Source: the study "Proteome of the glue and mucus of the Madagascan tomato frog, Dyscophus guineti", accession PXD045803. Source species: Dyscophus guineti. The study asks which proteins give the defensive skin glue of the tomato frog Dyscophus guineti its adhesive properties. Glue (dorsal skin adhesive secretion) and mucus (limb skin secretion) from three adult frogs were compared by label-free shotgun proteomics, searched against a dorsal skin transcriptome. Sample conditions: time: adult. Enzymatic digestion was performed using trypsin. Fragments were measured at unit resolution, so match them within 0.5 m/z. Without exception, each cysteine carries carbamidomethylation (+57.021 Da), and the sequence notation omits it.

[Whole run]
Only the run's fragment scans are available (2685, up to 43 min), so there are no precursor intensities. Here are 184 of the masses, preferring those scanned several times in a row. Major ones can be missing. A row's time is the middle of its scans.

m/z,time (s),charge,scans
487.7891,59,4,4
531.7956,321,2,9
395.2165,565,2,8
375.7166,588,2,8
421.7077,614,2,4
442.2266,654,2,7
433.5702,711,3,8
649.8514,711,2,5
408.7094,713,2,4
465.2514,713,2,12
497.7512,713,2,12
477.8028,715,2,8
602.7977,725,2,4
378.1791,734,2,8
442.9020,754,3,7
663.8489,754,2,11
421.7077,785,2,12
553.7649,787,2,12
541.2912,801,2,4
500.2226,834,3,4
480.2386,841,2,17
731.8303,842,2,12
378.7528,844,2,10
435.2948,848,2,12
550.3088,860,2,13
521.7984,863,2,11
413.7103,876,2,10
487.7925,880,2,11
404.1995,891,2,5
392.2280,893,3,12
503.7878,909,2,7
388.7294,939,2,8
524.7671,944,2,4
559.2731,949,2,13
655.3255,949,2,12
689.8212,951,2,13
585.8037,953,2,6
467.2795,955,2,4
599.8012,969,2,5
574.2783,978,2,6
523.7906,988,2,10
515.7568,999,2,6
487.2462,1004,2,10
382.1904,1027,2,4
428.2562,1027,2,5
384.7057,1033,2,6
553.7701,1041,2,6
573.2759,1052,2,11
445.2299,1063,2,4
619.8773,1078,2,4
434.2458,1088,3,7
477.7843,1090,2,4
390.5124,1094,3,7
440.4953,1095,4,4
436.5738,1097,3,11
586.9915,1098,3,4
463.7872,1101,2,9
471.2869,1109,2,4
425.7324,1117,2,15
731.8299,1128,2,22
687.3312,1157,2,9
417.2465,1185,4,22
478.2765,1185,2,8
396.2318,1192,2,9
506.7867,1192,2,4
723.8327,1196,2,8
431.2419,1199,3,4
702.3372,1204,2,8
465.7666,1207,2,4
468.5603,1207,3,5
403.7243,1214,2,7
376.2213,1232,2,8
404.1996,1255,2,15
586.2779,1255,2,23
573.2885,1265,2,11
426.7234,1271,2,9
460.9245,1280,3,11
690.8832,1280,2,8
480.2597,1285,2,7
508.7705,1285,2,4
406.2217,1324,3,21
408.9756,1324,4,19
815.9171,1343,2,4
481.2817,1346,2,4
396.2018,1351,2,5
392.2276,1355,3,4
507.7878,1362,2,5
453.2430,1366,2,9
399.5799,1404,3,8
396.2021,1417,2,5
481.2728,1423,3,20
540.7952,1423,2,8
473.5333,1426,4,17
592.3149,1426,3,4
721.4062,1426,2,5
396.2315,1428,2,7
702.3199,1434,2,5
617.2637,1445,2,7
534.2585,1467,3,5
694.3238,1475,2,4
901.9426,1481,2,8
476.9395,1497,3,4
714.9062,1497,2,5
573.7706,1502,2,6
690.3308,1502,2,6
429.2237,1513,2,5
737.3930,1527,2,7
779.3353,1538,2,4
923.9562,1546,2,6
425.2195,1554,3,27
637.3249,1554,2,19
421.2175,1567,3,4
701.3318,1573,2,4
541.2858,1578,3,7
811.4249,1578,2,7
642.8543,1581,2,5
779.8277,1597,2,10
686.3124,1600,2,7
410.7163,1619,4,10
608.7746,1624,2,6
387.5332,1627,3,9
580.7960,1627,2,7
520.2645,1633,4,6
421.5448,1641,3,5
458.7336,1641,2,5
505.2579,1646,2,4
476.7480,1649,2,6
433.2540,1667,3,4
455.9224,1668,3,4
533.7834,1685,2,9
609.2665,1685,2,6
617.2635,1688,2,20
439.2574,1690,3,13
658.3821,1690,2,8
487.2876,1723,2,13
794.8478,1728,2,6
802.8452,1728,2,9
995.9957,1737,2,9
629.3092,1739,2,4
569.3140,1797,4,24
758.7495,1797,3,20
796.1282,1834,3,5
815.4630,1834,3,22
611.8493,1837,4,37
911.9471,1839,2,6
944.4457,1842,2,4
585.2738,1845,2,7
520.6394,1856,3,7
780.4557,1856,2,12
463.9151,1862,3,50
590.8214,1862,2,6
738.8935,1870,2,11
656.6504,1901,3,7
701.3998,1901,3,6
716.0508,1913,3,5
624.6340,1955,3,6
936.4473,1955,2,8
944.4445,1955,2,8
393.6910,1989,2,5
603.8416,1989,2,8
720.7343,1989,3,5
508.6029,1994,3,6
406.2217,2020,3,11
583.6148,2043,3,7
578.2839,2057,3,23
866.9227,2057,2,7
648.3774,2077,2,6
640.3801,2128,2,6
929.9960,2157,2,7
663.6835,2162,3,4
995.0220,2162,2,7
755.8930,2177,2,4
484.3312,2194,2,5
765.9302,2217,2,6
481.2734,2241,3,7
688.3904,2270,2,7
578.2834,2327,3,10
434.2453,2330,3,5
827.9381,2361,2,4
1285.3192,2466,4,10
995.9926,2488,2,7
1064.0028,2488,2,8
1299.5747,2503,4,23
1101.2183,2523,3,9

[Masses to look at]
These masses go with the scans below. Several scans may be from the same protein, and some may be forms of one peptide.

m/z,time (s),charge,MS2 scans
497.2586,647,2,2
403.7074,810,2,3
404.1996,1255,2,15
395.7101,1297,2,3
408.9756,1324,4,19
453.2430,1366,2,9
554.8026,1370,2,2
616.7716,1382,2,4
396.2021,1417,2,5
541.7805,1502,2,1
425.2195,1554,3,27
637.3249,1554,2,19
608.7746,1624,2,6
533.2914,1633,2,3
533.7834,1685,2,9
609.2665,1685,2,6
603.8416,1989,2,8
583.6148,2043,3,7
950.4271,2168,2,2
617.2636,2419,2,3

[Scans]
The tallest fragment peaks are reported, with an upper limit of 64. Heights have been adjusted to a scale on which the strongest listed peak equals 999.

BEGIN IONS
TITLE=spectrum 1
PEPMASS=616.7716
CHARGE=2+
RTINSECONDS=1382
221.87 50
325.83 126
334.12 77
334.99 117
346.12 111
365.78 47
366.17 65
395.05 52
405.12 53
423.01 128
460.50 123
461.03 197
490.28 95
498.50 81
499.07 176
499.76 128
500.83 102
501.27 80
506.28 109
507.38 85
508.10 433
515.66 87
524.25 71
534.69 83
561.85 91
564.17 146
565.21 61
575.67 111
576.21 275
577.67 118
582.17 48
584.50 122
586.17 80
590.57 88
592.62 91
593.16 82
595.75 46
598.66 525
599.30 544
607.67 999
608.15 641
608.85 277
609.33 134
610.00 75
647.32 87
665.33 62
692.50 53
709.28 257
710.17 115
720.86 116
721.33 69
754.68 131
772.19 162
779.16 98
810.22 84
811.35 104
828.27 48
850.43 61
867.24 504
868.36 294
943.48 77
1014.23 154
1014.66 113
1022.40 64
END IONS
Fragment ions: y3 = 346.12; y4 = 461.03; y5 = 608.15; y6 = 709.28; y7 = 810.22; y8 = 867.24; y9 = 1014.23; y9^2+ = 508.10; b3 = 366.17; b4 = 423.01; b5 = 524.25; b7 = 772.19; b4-H2O = 405.12; a4 = 395.05; precursor-H2O^2+ = 607.67; y6 13C = 710.17; y8 13C = 868.36
Candidate: AFM[+15.9949]GTTFDNGR (0.99)
Source protein: Galectin (A0AAU7BBE0, Dyscophus guineti)

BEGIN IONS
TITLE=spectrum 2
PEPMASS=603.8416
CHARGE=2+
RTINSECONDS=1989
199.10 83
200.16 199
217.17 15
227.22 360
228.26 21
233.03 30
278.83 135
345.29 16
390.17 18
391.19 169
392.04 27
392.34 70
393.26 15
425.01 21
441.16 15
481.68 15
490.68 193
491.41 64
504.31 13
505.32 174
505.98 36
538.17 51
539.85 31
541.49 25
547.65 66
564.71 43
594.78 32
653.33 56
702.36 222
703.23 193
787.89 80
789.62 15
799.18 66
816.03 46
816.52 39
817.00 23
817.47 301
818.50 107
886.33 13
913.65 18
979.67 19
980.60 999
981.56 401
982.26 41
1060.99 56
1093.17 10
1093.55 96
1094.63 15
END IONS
Fragment ions: y3 = 391.19; y4 = 504.31; y6 = 702.36; y7 = 817.47; y8 = 980.60; y8^2+ = 490.68; y9 = 1093.55; b2 = 227.22; b4 = 505.32; b7 = 816.52; a2 = 199.10; precursor-H2O^2+ = 594.78; y3 13C = 392.04; y7 13C = 818.50; y8 13C = 981.56; y9 13C = 1094.63
Candidate: IIYDPTLPFK (0.99)
Source protein: Galectin (A0AAU7BBE0, Dyscophus guineti)

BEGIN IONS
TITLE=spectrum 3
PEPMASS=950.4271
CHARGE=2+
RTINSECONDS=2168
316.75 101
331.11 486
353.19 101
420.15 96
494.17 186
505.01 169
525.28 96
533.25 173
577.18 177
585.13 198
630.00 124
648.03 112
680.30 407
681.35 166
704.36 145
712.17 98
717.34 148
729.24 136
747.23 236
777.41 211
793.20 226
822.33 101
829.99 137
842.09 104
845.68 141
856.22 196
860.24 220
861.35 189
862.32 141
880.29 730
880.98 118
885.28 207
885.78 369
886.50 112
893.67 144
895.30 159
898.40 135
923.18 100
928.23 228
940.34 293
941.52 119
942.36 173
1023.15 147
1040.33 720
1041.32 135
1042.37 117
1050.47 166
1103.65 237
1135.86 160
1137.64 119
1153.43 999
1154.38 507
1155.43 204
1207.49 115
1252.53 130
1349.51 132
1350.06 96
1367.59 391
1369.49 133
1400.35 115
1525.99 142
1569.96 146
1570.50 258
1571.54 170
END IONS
Fragment ions: no assignments
Candidate: no reliable match

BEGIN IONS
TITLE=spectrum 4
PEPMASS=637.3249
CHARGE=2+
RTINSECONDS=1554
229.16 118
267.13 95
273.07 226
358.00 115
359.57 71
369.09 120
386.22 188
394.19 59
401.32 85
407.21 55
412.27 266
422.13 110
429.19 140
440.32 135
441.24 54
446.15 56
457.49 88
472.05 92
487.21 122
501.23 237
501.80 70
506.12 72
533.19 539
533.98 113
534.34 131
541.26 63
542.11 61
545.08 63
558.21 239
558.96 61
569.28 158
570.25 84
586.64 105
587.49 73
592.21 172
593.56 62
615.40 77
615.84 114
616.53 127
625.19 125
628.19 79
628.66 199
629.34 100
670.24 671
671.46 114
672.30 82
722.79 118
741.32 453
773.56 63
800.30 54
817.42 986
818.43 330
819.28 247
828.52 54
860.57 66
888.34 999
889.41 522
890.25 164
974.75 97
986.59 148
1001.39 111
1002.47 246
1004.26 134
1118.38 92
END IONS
Fragment ions: y4 = 533.19; y5 = 670.24; y6 = 817.42; y7 = 888.34; y8 = 1001.39; y8^2+ = 501.23; y9^2+ = 558.21; b3 = 273.07; b7 = 741.32; b9 = 1002.47; y6-NH3 = 800.30; b4-NH3 or y3-NH3 = 369.09; y3 or b4 = 386.22; precursor-H2O^2+ = 628.19; y6 13C = 818.43; y7 13C = 889.41
Candidate: TGNIAFHFNPR (0.99)
Source protein: Galectin (A0AAU7BBE0, Dyscophus guineti)

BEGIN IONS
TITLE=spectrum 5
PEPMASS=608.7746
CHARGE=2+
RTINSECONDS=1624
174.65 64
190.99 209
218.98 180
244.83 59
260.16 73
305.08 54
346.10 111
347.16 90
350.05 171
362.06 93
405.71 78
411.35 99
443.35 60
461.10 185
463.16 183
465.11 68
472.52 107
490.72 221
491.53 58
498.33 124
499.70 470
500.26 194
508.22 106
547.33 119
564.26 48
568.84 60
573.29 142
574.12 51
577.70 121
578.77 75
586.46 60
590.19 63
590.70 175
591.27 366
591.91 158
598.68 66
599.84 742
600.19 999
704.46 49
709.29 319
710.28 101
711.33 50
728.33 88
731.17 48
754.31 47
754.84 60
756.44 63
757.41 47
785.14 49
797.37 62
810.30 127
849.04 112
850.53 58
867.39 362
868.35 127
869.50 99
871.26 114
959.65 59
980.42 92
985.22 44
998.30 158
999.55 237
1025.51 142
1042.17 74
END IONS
Against scan 1, this peptide measures about 15.99 Da lighter. The peaks in common include scan 1's y3, y4, y6, y7 and y8. Shifted by that mass, divided by the ion's charge: that scan's b3 to 350.05, b5 to 508.22, y9 to 998.30, y9^2+ to 499.70.
Fragment ions: y3 = 346.10; y4 = 461.10; y6 = 709.29; y7 = 810.30; y7^2+ = 405.71; y8 = 867.39; y9 = 998.30; y9^2+ = 499.70; y10^2+ = 573.29; b2 = 218.98; b3 = 350.05; b5 = 508.22; b8 = 871.26; b9 = 985.22; y5-H2O = 590.19; y9-H2O = 980.42; b6-H2O = 591.27; a2 = 190.99; precursor-H2O^2+ = 599.84; y6 13C = 710.28; y8 13C = 868.35
Candidate: AFMGTTFDNGR (0.99)
Source protein: Galectin (A0AAU7BBE0, Dyscophus guineti)

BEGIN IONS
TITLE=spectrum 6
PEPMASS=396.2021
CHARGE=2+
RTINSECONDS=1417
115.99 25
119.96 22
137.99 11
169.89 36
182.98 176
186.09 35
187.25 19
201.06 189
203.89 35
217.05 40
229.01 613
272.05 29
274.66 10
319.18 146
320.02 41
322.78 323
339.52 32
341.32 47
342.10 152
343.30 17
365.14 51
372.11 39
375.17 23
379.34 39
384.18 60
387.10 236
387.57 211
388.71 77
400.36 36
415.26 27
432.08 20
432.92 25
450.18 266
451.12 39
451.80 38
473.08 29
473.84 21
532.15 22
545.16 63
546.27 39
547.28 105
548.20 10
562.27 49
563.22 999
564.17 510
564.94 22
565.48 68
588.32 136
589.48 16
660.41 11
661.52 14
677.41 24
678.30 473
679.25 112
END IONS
Fragment ions: y3 = 319.18; y4 = 450.18; y5 = 563.22; y6 = 678.30; b2 = 229.01; b3 = 342.10; b5 = 588.32; y2-H2O = 186.09; a2 = 201.06; precursor-H2O^2+ = 387.10; y4 13C = 451.12; b5 13C = 589.48; y6 13C = 679.25
Candidate: IDLMN[+0.9840]GK (0.99)
Source protein: Galectin (A0AAU7BBE0, Dyscophus guineti)

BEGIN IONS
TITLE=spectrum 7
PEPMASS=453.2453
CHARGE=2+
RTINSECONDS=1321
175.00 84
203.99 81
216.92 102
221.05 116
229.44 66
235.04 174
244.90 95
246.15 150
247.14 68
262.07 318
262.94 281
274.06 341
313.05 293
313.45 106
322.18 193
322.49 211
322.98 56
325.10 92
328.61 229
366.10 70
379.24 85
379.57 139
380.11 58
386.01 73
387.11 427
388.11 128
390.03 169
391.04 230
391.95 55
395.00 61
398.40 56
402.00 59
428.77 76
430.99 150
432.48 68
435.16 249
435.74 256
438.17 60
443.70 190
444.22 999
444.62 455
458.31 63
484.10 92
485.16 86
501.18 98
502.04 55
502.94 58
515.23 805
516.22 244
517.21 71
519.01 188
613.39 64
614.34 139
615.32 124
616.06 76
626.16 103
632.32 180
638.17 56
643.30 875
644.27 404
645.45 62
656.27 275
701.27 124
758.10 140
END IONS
Fragment ions: y1 = 175.00; y2 = 274.06; y3 = 387.11; y4 = 458.31; y5 = 515.23; y6 = 644.27; y7^2+ = 379.57; b2 = 262.07; b3 = 391.04; b6 = 632.32; b2-NH3 = 244.90; b5-H2O = 501.18; precursor-H2O^2+ = 444.22; y3 13C = 388.11; b3 13C = 391.95; y5 13C = 516.22; y6 13C = 645.45
Candidate: FNQ[+0.9840]GAIVR (0.60) / FN[+0.9840]QGAIVR (0.35)
These differ only in where the modification sits.
Source protein: Galectin (A0AAU7BBE0, Dyscophus guineti)

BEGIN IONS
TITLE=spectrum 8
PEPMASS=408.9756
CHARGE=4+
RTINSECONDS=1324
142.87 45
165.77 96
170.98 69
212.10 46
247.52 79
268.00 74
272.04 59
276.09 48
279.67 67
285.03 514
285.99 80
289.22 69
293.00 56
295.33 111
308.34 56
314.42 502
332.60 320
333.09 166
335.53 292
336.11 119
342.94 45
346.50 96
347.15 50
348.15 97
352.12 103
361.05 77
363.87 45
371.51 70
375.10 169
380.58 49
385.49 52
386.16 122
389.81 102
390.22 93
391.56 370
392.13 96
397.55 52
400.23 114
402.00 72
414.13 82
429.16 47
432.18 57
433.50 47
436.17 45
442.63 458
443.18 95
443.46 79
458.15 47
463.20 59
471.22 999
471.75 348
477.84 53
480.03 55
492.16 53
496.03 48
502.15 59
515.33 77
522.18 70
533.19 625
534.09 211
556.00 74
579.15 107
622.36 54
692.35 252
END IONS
Fragment ions: no assignments
Candidate: none found

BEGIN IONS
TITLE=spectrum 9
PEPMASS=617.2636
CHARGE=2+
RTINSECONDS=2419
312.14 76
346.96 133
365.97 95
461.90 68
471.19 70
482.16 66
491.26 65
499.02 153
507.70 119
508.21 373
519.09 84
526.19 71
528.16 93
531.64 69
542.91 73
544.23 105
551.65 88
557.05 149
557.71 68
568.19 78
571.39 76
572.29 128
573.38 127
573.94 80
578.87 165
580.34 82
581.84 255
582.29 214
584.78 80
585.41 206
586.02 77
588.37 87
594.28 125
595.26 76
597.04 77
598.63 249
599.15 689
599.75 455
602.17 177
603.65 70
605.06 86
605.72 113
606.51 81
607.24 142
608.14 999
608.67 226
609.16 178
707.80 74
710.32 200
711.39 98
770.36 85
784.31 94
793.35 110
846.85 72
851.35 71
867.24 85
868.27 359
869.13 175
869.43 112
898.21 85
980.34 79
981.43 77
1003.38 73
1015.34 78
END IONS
Fragment ions: no assignments
Candidate: no peptide assigned

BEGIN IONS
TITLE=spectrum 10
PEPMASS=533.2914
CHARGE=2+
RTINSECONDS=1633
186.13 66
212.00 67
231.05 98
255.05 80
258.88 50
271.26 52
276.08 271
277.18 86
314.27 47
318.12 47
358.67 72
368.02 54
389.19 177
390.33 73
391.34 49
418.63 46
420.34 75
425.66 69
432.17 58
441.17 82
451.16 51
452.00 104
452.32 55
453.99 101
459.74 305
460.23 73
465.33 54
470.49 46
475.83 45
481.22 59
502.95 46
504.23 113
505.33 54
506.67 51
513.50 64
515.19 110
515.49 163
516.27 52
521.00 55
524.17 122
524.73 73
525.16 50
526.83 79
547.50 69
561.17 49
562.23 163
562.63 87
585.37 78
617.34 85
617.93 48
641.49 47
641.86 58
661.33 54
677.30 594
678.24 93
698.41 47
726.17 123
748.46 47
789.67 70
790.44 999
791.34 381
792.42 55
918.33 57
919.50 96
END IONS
Fragment ions: y3 = 318.12; y5 = 562.23; y6 = 677.30; y7 = 790.44; y8^2+ = 459.74; b2 = 276.08; b3 = 389.19; b4 = 504.23; b5 = 617.34; b6 = 748.46; b8 = 919.50; y2-H2O = 186.13; y4-NH3 = 432.17; precursor-H2O^2+ = 524.17; y6 13C = 678.24; y7 13C = 791.34
Candidate: FKIDLMNGK (0.99)
Source protein: Galectin (A0AAU7BBE0, Dyscophus guineti)

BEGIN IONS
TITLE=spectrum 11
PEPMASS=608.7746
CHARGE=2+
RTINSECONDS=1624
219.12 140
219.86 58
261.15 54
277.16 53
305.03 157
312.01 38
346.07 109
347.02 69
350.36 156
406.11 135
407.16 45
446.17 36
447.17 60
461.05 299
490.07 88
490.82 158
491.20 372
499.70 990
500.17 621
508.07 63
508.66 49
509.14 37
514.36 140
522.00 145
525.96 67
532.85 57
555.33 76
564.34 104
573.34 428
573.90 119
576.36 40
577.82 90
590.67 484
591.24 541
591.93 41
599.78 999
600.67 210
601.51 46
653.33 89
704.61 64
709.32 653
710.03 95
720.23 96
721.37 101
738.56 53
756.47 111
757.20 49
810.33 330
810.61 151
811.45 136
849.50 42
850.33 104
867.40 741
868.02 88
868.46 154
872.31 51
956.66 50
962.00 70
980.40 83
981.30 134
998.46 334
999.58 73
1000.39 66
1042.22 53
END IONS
The same precursor as scan 5 and at about the same time. Shared peaks include scan 5's b2, y6, y7, y8, y9, y9^2+ and y10^2+.
Fragment ions: y6 = 709.32; y7 = 810.33; y8 = 867.40; y9 = 998.46; y9^2+ = 499.70; y10^2+ = 573.34; b2 = 219.12; b4 = 407.16; b7 = 756.47; y8-H2O = 849.50; y8-NH3 = 850.33; y9-H2O = 980.40; y9-H2O^2+ = 490.82; y10-H2O^2+ = 564.34; b6-H2O or y5-NH3 = 591.24; precursor-H2O^2+ = 599.78; y9 13C = 999.58
Candidate: AFMGTTFDNGR (0.99)
Source protein: Galectin (A0AAU7BBE0, Dyscophus guineti)

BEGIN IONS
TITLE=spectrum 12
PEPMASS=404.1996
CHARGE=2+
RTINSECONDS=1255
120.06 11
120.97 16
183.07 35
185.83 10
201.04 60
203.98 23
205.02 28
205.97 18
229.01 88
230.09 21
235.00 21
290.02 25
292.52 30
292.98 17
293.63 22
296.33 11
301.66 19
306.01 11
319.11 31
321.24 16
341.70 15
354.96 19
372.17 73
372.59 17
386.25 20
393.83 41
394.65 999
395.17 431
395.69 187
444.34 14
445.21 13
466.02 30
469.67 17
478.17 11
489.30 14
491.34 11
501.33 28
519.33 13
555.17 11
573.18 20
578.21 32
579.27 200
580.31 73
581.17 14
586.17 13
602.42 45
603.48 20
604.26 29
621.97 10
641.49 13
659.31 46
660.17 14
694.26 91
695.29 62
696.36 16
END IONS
Against scan 6, the neutral mass is about 16.00 Da heavier. The peaks in common include scan 6's b2 and y3. Moved by the same mass: that scan's b5 to 604.26, y5 to 579.27, y6 to 694.26.
Fragment ions: y2 = 203.98; y3 = 319.11; y5 = 579.27; y6 = 694.26; b2 = 229.01; b5 = 604.26; a2 = 201.04; precursor-H2O^2+ = 395.17; y5 13C = 580.31
Candidate: IDLM[+15.9949]N[+0.9840]GK (0.98)
Source protein: Galectin (A0AAU7BBE0, Dyscophus guineti)

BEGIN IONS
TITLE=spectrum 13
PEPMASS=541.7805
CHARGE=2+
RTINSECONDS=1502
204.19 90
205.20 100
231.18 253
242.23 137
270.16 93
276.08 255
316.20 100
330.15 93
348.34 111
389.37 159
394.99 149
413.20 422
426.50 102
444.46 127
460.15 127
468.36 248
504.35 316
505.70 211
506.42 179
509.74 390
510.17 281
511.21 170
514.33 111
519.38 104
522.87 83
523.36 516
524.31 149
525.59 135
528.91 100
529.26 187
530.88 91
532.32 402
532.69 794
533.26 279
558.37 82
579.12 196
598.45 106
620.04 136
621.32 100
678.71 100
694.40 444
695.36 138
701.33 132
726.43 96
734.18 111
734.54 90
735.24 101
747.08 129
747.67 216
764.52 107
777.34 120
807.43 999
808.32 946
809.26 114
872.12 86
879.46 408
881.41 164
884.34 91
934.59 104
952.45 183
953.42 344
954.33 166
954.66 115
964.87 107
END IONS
Compared with scan 12, this peptide measures about 275.16 Da heavier. The peaks in common include scan 12's y2 and y6. Shifted by that mass: that scan's b2 to 504.35 (b4 here), b5 to 879.46 (b7 here).
Fragment ions: y2 = 204.19; y6 = 694.40; y7 = 807.43; y8^2+ = 468.36; b2 = 276.08; b3 = 389.37; b4 = 504.35; b6 = 764.52; b7 = 879.46; precursor-H2O^2+ = 532.69; y6 13C = 695.36
Candidate: FKIDLM[+15.9949]N[+0.9840]GK (0.99)
Source protein: Galectin (A0AAU7BBE0, Dyscophus guineti)

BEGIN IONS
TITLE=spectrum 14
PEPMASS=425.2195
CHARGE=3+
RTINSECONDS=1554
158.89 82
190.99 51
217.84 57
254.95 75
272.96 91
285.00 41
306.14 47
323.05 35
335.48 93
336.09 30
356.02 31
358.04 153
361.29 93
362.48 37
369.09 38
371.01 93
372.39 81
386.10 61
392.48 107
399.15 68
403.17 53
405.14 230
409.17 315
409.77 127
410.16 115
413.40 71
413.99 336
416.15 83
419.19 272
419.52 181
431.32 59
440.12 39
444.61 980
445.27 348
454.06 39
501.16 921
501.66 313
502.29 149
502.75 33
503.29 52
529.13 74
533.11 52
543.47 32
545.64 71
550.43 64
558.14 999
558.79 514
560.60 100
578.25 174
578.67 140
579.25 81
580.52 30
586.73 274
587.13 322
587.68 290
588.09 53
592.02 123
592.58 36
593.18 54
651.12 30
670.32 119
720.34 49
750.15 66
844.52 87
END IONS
The same neutral mass as scan 4, at another charge and at about the same time. Recurring here: that scan's b3, y5, y8^2+ and y9^2+.
Fragment ions: y5 = 670.32; y5^2+ = 335.48; y6^2+ = 409.17; y8^2+ = 501.16; y9^2+ = 558.14; y10^2+ = 587.13; b2 = 158.89; b3 = 272.96; b7^2+ = 371.01; y7^2+ or b8^2+ = 444.61; precursor-H2O^3+ = 419.19
Candidate: TGNIAFHFNPR (0.99)
Source protein: Galectin (A0AAU7BBE0, Dyscophus guineti)

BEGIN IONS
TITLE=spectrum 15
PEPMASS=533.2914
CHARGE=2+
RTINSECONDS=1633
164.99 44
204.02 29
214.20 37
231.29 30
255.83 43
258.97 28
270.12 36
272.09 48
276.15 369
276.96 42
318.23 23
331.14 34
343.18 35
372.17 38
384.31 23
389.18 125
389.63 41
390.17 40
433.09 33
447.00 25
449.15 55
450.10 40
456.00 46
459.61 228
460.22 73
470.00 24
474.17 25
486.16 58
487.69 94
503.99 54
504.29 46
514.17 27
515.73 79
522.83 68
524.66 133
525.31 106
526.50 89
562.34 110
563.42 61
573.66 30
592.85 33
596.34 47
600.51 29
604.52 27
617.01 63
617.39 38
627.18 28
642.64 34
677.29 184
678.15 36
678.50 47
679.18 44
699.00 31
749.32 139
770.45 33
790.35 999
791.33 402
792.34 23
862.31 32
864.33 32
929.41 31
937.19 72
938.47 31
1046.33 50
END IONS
The same precursor as scan 10 and at about the same time. The peaks in common include that scan's b3, b4, b5, y3, y5, y6, y7 and y8^2+.
Fragment ions: y2 = 204.02; y3 = 318.23; y4 = 449.15; y5 = 562.34; y6 = 677.29; y7 = 790.35; y8^2+ = 459.61; b2 = 276.15; b3 = 389.18; b4 = 504.29; b5 = 617.39; b7 = 862.31; b3-NH3 = 372.17; b4-H2O = 486.16; y6 13C = 678.15; y7 13C = 791.33
Candidate: FKIDLMNGK (0.99)
Source protein: Galectin (A0AAU7BBE0, Dyscophus guineti)

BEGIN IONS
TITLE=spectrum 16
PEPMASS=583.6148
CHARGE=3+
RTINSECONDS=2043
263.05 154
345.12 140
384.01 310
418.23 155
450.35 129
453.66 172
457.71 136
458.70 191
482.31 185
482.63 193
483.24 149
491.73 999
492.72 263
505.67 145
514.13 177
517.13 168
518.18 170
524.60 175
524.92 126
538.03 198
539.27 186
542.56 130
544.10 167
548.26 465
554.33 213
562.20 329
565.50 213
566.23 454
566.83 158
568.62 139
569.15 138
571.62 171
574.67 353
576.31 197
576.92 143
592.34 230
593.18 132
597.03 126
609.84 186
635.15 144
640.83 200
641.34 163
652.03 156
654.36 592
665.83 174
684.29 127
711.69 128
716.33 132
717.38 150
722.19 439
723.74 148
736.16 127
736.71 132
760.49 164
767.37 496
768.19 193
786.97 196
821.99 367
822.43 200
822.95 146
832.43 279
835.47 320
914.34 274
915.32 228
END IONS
Fragment ions: no assignments
Candidate: none found

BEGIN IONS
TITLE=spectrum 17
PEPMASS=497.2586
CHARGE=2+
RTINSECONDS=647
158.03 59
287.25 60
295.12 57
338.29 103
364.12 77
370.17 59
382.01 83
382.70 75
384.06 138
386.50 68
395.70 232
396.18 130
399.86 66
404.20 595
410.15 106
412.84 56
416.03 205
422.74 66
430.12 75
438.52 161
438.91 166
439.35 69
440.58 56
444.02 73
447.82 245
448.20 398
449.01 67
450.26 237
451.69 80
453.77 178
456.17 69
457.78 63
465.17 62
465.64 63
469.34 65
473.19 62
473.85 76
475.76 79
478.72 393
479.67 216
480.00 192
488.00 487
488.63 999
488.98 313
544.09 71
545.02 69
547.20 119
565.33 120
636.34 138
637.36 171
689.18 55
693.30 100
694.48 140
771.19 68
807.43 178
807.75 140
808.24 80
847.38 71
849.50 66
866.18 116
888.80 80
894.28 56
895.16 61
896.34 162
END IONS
Fragment ions: y3 = 450.26; y4 = 565.33; y5 = 636.34; y6 = 693.30; y7 = 807.43; y7^2+ = 404.20; y8^2+ = 448.20; b8 = 847.38; y8-H2O^2+ = 438.91; precursor-H2O^2+ = 488.63
Candidate: VSNGADRFK (0.99)
Source protein: Galectin (A0AAU7BBE0, Dyscophus guineti)

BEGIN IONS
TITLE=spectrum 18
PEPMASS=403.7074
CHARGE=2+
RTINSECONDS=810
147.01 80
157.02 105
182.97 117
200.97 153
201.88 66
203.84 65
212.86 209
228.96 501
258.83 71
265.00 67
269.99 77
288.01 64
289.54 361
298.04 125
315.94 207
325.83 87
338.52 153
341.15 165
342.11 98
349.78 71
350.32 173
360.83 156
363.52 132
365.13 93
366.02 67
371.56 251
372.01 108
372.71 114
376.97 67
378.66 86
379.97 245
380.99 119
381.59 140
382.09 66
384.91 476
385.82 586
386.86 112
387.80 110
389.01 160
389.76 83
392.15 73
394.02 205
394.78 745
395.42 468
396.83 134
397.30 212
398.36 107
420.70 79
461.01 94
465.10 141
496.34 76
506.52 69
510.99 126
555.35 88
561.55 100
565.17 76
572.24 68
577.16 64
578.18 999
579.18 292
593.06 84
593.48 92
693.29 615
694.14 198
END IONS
Compared with scan 6, this peptide measures about 15.01 Da heavier. Recurring here: scan 6's b2. Moved by the same mass: scan 6's y4 to 465.10, y5 to 578.18, y6 to 693.29.
Fragment ions: y1 = 147.01; y2 = 203.84; y4 = 465.10; y5 = 578.18; y5^2+ = 289.54; y6 = 693.29; b2 = 228.96; a2 = 200.97; precursor-H2O^2+ = 394.78; precursor-NH3^2+ = 395.42; y5 13C = 579.18; y6 13C = 694.14
Candidate: IDLM[+15.9949]NGK (0.95)
Source protein: Galectin (A0AAU7BBE0, Dyscophus guineti)

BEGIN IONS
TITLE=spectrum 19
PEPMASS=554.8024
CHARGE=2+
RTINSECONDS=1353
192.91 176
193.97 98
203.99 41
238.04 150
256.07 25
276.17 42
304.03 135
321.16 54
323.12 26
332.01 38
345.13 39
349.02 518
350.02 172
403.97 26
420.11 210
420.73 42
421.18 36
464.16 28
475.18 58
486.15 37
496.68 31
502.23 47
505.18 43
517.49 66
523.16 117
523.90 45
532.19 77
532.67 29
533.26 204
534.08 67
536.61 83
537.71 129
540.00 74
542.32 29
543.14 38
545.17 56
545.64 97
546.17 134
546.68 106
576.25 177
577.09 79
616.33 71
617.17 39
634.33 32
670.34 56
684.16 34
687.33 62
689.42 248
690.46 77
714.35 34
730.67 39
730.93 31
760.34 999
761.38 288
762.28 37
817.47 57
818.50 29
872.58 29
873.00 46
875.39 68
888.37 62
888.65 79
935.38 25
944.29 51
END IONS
Fragment ions: no assignments
Candidate: unidentified

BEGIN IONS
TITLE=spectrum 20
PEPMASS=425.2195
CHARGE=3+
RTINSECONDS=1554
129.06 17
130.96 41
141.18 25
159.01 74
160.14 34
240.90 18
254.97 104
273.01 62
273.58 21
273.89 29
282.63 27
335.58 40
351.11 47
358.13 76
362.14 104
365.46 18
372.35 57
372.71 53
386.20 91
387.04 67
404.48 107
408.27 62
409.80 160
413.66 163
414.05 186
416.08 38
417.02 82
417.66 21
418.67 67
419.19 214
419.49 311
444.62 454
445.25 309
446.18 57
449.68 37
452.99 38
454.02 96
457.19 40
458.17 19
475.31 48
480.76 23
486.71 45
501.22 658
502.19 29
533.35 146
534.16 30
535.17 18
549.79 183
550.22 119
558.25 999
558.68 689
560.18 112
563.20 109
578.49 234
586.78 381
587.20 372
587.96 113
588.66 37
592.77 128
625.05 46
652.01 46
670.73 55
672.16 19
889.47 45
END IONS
The same precursor as scan 14 and at about the same time. The peaks in common include scan 14's b2, b3, y5^2+, y8^2+, y9^2+ and y10^2+.
Fragment ions: y4 = 533.35; y5^2+ = 335.58; y8^2+ = 501.22; y9^2+ = 558.25; y10^2+ = 586.78; b2 = 159.01; b3 = 273.01; b5 = 457.19; b10^2+ = 550.22; b7-H2O^2+ = 362.14; b3-H2O or y2-NH3 = 254.97; y3 or b4 = 386.20; b8^2+ or y7^2+ = 444.62; precursor-H2O^3+ = 419.49; y4 13C = 534.16
Candidate: TGNIAFHFNPR (0.99)
Source protein: Galectin (A0AAU7BBE0, Dyscophus guineti)

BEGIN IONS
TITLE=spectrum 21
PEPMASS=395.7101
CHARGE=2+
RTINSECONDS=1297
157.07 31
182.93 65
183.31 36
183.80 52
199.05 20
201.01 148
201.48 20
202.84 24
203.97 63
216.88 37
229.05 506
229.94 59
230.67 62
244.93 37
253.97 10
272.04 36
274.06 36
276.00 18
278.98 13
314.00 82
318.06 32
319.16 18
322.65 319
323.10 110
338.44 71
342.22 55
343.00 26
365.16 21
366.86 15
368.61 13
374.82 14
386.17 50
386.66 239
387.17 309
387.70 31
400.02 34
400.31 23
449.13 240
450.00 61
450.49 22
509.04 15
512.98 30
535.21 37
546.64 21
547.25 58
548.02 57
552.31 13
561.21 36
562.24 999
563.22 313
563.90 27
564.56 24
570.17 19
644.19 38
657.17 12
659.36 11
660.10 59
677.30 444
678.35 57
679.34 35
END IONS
Compared with scan 18, the neutral mass is about 15.99 Da lighter. The peaks in common include scan 18's b2 and y2. Shifted by that mass: that scan's y4 to 449.13, y5 to 562.24, y6 to 677.30.
Fragment ions: y2 = 203.97; y3 = 318.06; y4 = 449.13; y5 = 562.24; y6 = 677.30; b2 = 229.05; b3 = 342.22; b6 = 644.19; a2 = 201.01; a3 = 314.00; precursor-H2O^2+ = 386.66; y4 13C = 450.00; y5 13C = 563.22; y6 13C = 678.35
Candidate: IDLMNGK (0.99)
Source protein: Galectin (A0AAU7BBE0, Dyscophus guineti)

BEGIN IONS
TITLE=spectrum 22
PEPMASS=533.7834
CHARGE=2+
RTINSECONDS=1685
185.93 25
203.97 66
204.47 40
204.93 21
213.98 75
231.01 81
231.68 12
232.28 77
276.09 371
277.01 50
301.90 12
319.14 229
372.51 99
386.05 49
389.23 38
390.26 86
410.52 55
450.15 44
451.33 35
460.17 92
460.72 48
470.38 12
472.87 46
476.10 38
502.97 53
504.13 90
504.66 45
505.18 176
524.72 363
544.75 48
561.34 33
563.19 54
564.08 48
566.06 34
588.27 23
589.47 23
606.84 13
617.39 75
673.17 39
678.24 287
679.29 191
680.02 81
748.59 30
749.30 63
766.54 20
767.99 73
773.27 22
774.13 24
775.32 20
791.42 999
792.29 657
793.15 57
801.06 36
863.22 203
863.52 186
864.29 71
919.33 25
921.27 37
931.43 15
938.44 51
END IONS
Compared with scan 10, this peptide measures about 0.98 Da heavier. The peaks in common include scan 10's b2, b3, b4, b5 and y8^2+.
Fragment ions: y2 = 203.97; y3 = 319.14; y4 = 450.15; y5 = 563.19; y6 = 678.24; y7 = 791.42; y8 = 919.33; y8^2+ = 460.17; b2 = 276.09; b3 = 389.23; b4 = 504.13; b5 = 617.39; b7 = 863.22; y7-H2O = 773.27; precursor-H2O^2+ = 524.72; y7 13C = 792.29
Candidate: FKIDLMN[+0.9840]GK (0.99)
Source protein: Galectin (A0AAU7BBE0, Dyscophus guineti)

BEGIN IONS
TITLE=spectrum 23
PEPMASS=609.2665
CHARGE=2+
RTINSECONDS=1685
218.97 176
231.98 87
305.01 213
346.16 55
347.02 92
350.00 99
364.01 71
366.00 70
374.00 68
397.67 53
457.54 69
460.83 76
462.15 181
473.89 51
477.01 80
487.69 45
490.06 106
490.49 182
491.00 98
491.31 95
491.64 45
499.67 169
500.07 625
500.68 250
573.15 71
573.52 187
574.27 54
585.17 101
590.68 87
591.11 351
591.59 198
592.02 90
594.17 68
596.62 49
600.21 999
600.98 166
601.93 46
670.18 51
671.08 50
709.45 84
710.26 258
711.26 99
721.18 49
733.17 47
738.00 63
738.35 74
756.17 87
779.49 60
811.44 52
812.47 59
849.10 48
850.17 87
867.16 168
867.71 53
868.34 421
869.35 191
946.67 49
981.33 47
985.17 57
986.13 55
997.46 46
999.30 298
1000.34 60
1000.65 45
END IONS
Compared with scan 5, this peptide measures about 0.98 Da heavier. Recurring here: that scan's b2, b3 and y9^2+.
Fragment ions: y2 = 231.98; y3 = 347.02; y4 = 462.15; y5^2+ = 305.01; y6 = 710.26; y8 = 868.34; y9 = 999.30; y9^2+ = 500.07; b2 = 218.97; b3 = 350.00; b7 = 756.17; y9-H2O = 981.33; b5-H2O = 490.06; b6-H2O = 591.11; b7-H2O = 738.35; precursor-H2O^2+ = 600.21; y6 13C = 711.26; y8 13C = 869.35; y9 13C = 1000.34
Candidate: AFMGTTFDN[+0.9840]GR (0.95)
Source protein: Galectin (A0AAU7BBE0, Dyscophus guineti)

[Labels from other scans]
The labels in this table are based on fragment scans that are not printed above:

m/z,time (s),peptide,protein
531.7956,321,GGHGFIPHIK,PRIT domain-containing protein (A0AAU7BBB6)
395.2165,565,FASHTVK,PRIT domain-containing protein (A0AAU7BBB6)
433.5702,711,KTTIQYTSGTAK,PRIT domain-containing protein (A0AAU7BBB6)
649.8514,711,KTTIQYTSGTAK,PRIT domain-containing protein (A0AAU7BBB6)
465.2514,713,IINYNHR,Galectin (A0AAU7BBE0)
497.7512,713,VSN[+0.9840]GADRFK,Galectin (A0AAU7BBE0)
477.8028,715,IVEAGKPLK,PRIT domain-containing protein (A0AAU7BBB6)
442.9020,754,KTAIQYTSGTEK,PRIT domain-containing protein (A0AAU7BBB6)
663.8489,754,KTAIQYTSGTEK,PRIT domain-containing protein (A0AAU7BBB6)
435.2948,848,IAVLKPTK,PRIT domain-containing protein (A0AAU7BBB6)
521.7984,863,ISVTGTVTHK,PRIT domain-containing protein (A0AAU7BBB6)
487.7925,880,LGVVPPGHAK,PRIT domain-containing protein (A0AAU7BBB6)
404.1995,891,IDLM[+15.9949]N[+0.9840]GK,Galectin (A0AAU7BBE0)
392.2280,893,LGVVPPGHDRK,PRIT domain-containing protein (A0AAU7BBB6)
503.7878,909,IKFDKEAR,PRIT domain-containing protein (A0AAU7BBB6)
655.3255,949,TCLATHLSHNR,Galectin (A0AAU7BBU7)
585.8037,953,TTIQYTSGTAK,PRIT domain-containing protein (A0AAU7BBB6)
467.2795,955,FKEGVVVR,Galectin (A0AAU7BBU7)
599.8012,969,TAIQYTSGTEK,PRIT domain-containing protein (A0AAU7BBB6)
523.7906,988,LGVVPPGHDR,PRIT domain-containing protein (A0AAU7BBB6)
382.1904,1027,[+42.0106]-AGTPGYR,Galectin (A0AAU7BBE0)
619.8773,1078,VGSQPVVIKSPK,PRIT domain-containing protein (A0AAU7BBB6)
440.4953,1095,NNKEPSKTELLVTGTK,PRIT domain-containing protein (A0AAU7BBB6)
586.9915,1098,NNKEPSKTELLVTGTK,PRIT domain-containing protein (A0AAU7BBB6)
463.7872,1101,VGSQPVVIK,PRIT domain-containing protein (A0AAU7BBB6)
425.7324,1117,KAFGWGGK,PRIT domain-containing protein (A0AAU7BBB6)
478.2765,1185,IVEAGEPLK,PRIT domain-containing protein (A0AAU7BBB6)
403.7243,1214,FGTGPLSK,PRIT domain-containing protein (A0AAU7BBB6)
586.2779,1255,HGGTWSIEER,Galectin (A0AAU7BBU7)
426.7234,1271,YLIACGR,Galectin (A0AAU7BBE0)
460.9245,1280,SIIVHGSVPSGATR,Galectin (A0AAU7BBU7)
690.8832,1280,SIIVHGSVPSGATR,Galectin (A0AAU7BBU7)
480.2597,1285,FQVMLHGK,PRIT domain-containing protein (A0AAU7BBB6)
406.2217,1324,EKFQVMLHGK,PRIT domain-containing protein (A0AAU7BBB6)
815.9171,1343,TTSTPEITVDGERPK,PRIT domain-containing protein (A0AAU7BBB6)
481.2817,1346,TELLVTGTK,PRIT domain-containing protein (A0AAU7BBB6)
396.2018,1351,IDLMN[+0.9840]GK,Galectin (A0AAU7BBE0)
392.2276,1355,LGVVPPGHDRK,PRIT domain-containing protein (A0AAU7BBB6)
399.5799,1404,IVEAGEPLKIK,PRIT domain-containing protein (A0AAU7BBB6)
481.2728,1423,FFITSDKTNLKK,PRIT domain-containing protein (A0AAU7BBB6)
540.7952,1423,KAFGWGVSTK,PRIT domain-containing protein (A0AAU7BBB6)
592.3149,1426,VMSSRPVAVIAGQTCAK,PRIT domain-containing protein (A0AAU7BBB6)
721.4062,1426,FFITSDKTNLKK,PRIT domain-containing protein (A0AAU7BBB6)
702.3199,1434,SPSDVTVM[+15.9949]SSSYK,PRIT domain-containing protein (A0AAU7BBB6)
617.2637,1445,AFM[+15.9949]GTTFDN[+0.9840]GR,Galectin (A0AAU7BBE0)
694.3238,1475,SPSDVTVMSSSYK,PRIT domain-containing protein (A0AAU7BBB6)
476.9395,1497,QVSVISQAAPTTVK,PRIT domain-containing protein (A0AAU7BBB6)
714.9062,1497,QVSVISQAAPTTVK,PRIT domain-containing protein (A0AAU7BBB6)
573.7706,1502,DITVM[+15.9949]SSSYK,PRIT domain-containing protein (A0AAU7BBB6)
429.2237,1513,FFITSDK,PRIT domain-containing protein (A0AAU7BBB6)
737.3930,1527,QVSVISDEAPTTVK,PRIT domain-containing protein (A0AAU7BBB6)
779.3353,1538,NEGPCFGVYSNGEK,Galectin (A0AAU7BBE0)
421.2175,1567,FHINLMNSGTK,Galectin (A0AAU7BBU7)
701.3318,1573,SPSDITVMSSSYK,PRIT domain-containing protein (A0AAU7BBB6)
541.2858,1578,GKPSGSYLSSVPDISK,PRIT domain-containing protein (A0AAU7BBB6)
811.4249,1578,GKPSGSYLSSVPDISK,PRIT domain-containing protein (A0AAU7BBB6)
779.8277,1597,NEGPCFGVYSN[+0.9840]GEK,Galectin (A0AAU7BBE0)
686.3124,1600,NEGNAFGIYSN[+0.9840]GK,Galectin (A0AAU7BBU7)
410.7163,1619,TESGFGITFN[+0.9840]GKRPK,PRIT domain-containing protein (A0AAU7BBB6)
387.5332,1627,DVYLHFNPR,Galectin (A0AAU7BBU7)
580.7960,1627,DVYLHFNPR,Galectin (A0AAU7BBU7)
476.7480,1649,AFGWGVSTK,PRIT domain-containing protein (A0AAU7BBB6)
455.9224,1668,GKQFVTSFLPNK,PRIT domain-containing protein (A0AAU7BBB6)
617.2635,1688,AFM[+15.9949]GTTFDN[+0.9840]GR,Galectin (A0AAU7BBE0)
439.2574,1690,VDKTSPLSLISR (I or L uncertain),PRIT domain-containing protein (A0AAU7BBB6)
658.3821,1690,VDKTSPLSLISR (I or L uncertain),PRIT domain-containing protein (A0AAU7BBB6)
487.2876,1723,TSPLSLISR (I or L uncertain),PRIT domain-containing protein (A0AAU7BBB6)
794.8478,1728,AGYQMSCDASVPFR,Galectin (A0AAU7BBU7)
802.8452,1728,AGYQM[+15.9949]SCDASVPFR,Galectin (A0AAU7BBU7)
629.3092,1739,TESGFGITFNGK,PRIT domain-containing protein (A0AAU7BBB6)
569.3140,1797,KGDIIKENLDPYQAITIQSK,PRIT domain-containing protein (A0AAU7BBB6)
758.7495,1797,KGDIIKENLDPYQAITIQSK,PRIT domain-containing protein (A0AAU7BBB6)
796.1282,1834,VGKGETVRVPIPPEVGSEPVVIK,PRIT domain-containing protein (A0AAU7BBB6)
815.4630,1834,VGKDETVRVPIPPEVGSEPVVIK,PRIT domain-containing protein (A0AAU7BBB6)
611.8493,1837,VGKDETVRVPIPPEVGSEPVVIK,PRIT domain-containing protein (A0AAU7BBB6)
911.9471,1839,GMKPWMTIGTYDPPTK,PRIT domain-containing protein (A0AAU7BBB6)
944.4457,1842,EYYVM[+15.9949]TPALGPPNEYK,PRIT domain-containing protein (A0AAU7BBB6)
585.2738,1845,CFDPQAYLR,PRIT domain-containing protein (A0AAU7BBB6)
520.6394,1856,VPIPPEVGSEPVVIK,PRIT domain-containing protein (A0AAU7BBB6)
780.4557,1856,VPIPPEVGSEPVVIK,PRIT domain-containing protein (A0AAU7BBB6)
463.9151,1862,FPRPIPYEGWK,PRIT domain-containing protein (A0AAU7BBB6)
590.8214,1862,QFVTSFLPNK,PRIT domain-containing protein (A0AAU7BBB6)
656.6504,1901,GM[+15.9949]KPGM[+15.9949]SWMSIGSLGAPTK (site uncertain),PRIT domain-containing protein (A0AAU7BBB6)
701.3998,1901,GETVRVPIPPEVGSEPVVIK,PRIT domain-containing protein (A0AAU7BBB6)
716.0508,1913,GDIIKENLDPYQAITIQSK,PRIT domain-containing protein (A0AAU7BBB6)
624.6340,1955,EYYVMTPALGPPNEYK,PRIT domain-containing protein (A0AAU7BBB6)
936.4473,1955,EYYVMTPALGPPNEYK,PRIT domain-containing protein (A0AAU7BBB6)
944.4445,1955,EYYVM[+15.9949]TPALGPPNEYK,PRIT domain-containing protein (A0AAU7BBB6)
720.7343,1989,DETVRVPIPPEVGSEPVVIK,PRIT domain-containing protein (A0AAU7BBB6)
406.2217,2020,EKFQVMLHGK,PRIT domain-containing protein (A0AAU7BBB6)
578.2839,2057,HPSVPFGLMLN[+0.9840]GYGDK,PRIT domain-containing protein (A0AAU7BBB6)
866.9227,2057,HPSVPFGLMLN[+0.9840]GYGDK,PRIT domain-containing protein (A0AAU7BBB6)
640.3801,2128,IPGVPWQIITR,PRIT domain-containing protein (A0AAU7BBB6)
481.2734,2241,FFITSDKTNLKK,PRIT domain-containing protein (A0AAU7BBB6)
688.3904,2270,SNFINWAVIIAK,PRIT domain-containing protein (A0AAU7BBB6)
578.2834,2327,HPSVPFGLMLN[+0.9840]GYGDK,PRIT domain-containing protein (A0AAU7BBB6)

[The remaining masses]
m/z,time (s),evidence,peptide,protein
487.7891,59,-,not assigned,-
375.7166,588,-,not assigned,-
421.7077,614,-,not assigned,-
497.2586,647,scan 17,VSNGADRFK,Galectin (A0AAU7BBE0)
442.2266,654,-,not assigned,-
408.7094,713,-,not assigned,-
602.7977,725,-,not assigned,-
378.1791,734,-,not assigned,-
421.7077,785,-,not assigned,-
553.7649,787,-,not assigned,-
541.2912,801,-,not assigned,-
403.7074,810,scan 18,IDLM[+15.9949]NGK,Galectin (A0AAU7BBE0)
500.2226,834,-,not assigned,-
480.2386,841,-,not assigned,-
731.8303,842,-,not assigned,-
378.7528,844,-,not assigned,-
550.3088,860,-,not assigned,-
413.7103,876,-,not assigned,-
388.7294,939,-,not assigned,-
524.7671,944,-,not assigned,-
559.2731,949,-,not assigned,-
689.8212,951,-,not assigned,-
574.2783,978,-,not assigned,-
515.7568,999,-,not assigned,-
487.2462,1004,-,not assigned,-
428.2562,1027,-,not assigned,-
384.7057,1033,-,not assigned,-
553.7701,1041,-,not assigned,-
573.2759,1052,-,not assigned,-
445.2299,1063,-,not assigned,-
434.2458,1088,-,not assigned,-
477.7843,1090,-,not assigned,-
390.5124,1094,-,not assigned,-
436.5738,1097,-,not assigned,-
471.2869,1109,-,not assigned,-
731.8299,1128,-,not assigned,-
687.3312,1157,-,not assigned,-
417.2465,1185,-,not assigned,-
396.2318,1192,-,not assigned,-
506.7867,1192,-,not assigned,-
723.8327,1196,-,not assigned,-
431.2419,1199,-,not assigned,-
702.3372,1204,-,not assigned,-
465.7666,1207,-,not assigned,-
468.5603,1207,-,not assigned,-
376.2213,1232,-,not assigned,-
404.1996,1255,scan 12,IDLM[+15.9949]N[+0.9840]GK,Galectin (A0AAU7BBE0)
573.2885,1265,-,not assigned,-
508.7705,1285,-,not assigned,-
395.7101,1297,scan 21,IDLMNGK,Galectin (A0AAU7BBE0)
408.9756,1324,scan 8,not assigned,-
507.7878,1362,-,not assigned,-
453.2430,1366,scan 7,FNQ[+0.9840]GAIVR (site uncertain),Galectin (A0AAU7BBE0)
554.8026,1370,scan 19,not assigned,-
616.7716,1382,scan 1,AFM[+15.9949]GTTFDNGR,Galectin (A0AAU7BBE0)
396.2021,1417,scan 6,IDLMN[+0.9840]GK,Galectin (A0AAU7BBE0)
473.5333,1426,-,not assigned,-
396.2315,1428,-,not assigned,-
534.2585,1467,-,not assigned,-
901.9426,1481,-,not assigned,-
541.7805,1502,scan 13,FKIDLM[+15.9949]N[+0.9840]GK,Galectin (A0AAU7BBE0)
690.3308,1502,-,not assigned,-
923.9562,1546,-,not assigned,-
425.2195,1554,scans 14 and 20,TGNIAFHFNPR,Galectin (A0AAU7BBE0)
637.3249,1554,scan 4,TGNIAFHFNPR,Galectin (A0AAU7BBE0)
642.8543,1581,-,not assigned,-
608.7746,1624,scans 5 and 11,AFMGTTFDNGR,Galectin (A0AAU7BBE0)
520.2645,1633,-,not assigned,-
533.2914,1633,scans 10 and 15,FKIDLMNGK,Galectin (A0AAU7BBE0)
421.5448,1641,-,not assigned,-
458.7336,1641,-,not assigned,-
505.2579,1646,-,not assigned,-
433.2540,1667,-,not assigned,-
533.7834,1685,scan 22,FKIDLMN[+0.9840]GK,Galectin (A0AAU7BBE0)
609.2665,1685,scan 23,AFMGTTFDN[+0.9840]GR,Galectin (A0AAU7BBE0)
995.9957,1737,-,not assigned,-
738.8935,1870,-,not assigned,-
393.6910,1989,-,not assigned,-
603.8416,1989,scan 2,IIYDPTLPFK,Galectin (A0AAU7BBE0)
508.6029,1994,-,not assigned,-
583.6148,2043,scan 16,not assigned,-
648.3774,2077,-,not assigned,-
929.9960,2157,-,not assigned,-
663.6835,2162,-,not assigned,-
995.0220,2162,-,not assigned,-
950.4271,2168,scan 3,not assigned,-
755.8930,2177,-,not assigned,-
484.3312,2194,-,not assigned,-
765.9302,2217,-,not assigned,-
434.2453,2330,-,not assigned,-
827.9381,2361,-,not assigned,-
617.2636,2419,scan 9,not assigned,-
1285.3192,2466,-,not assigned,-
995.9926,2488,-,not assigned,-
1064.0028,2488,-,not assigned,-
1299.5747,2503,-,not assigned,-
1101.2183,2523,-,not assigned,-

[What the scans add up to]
- Scans 1, 2, 4, 5, 6, 7, 10, 11, 12, 13, 14, 15, 17, 18, 20, 21, 22 and 23: 7 peptides of Galectin (A0AAU7BBE0, Dyscophus guineti). These scans cover residues 9-29 and 37-71 of its 145 residues.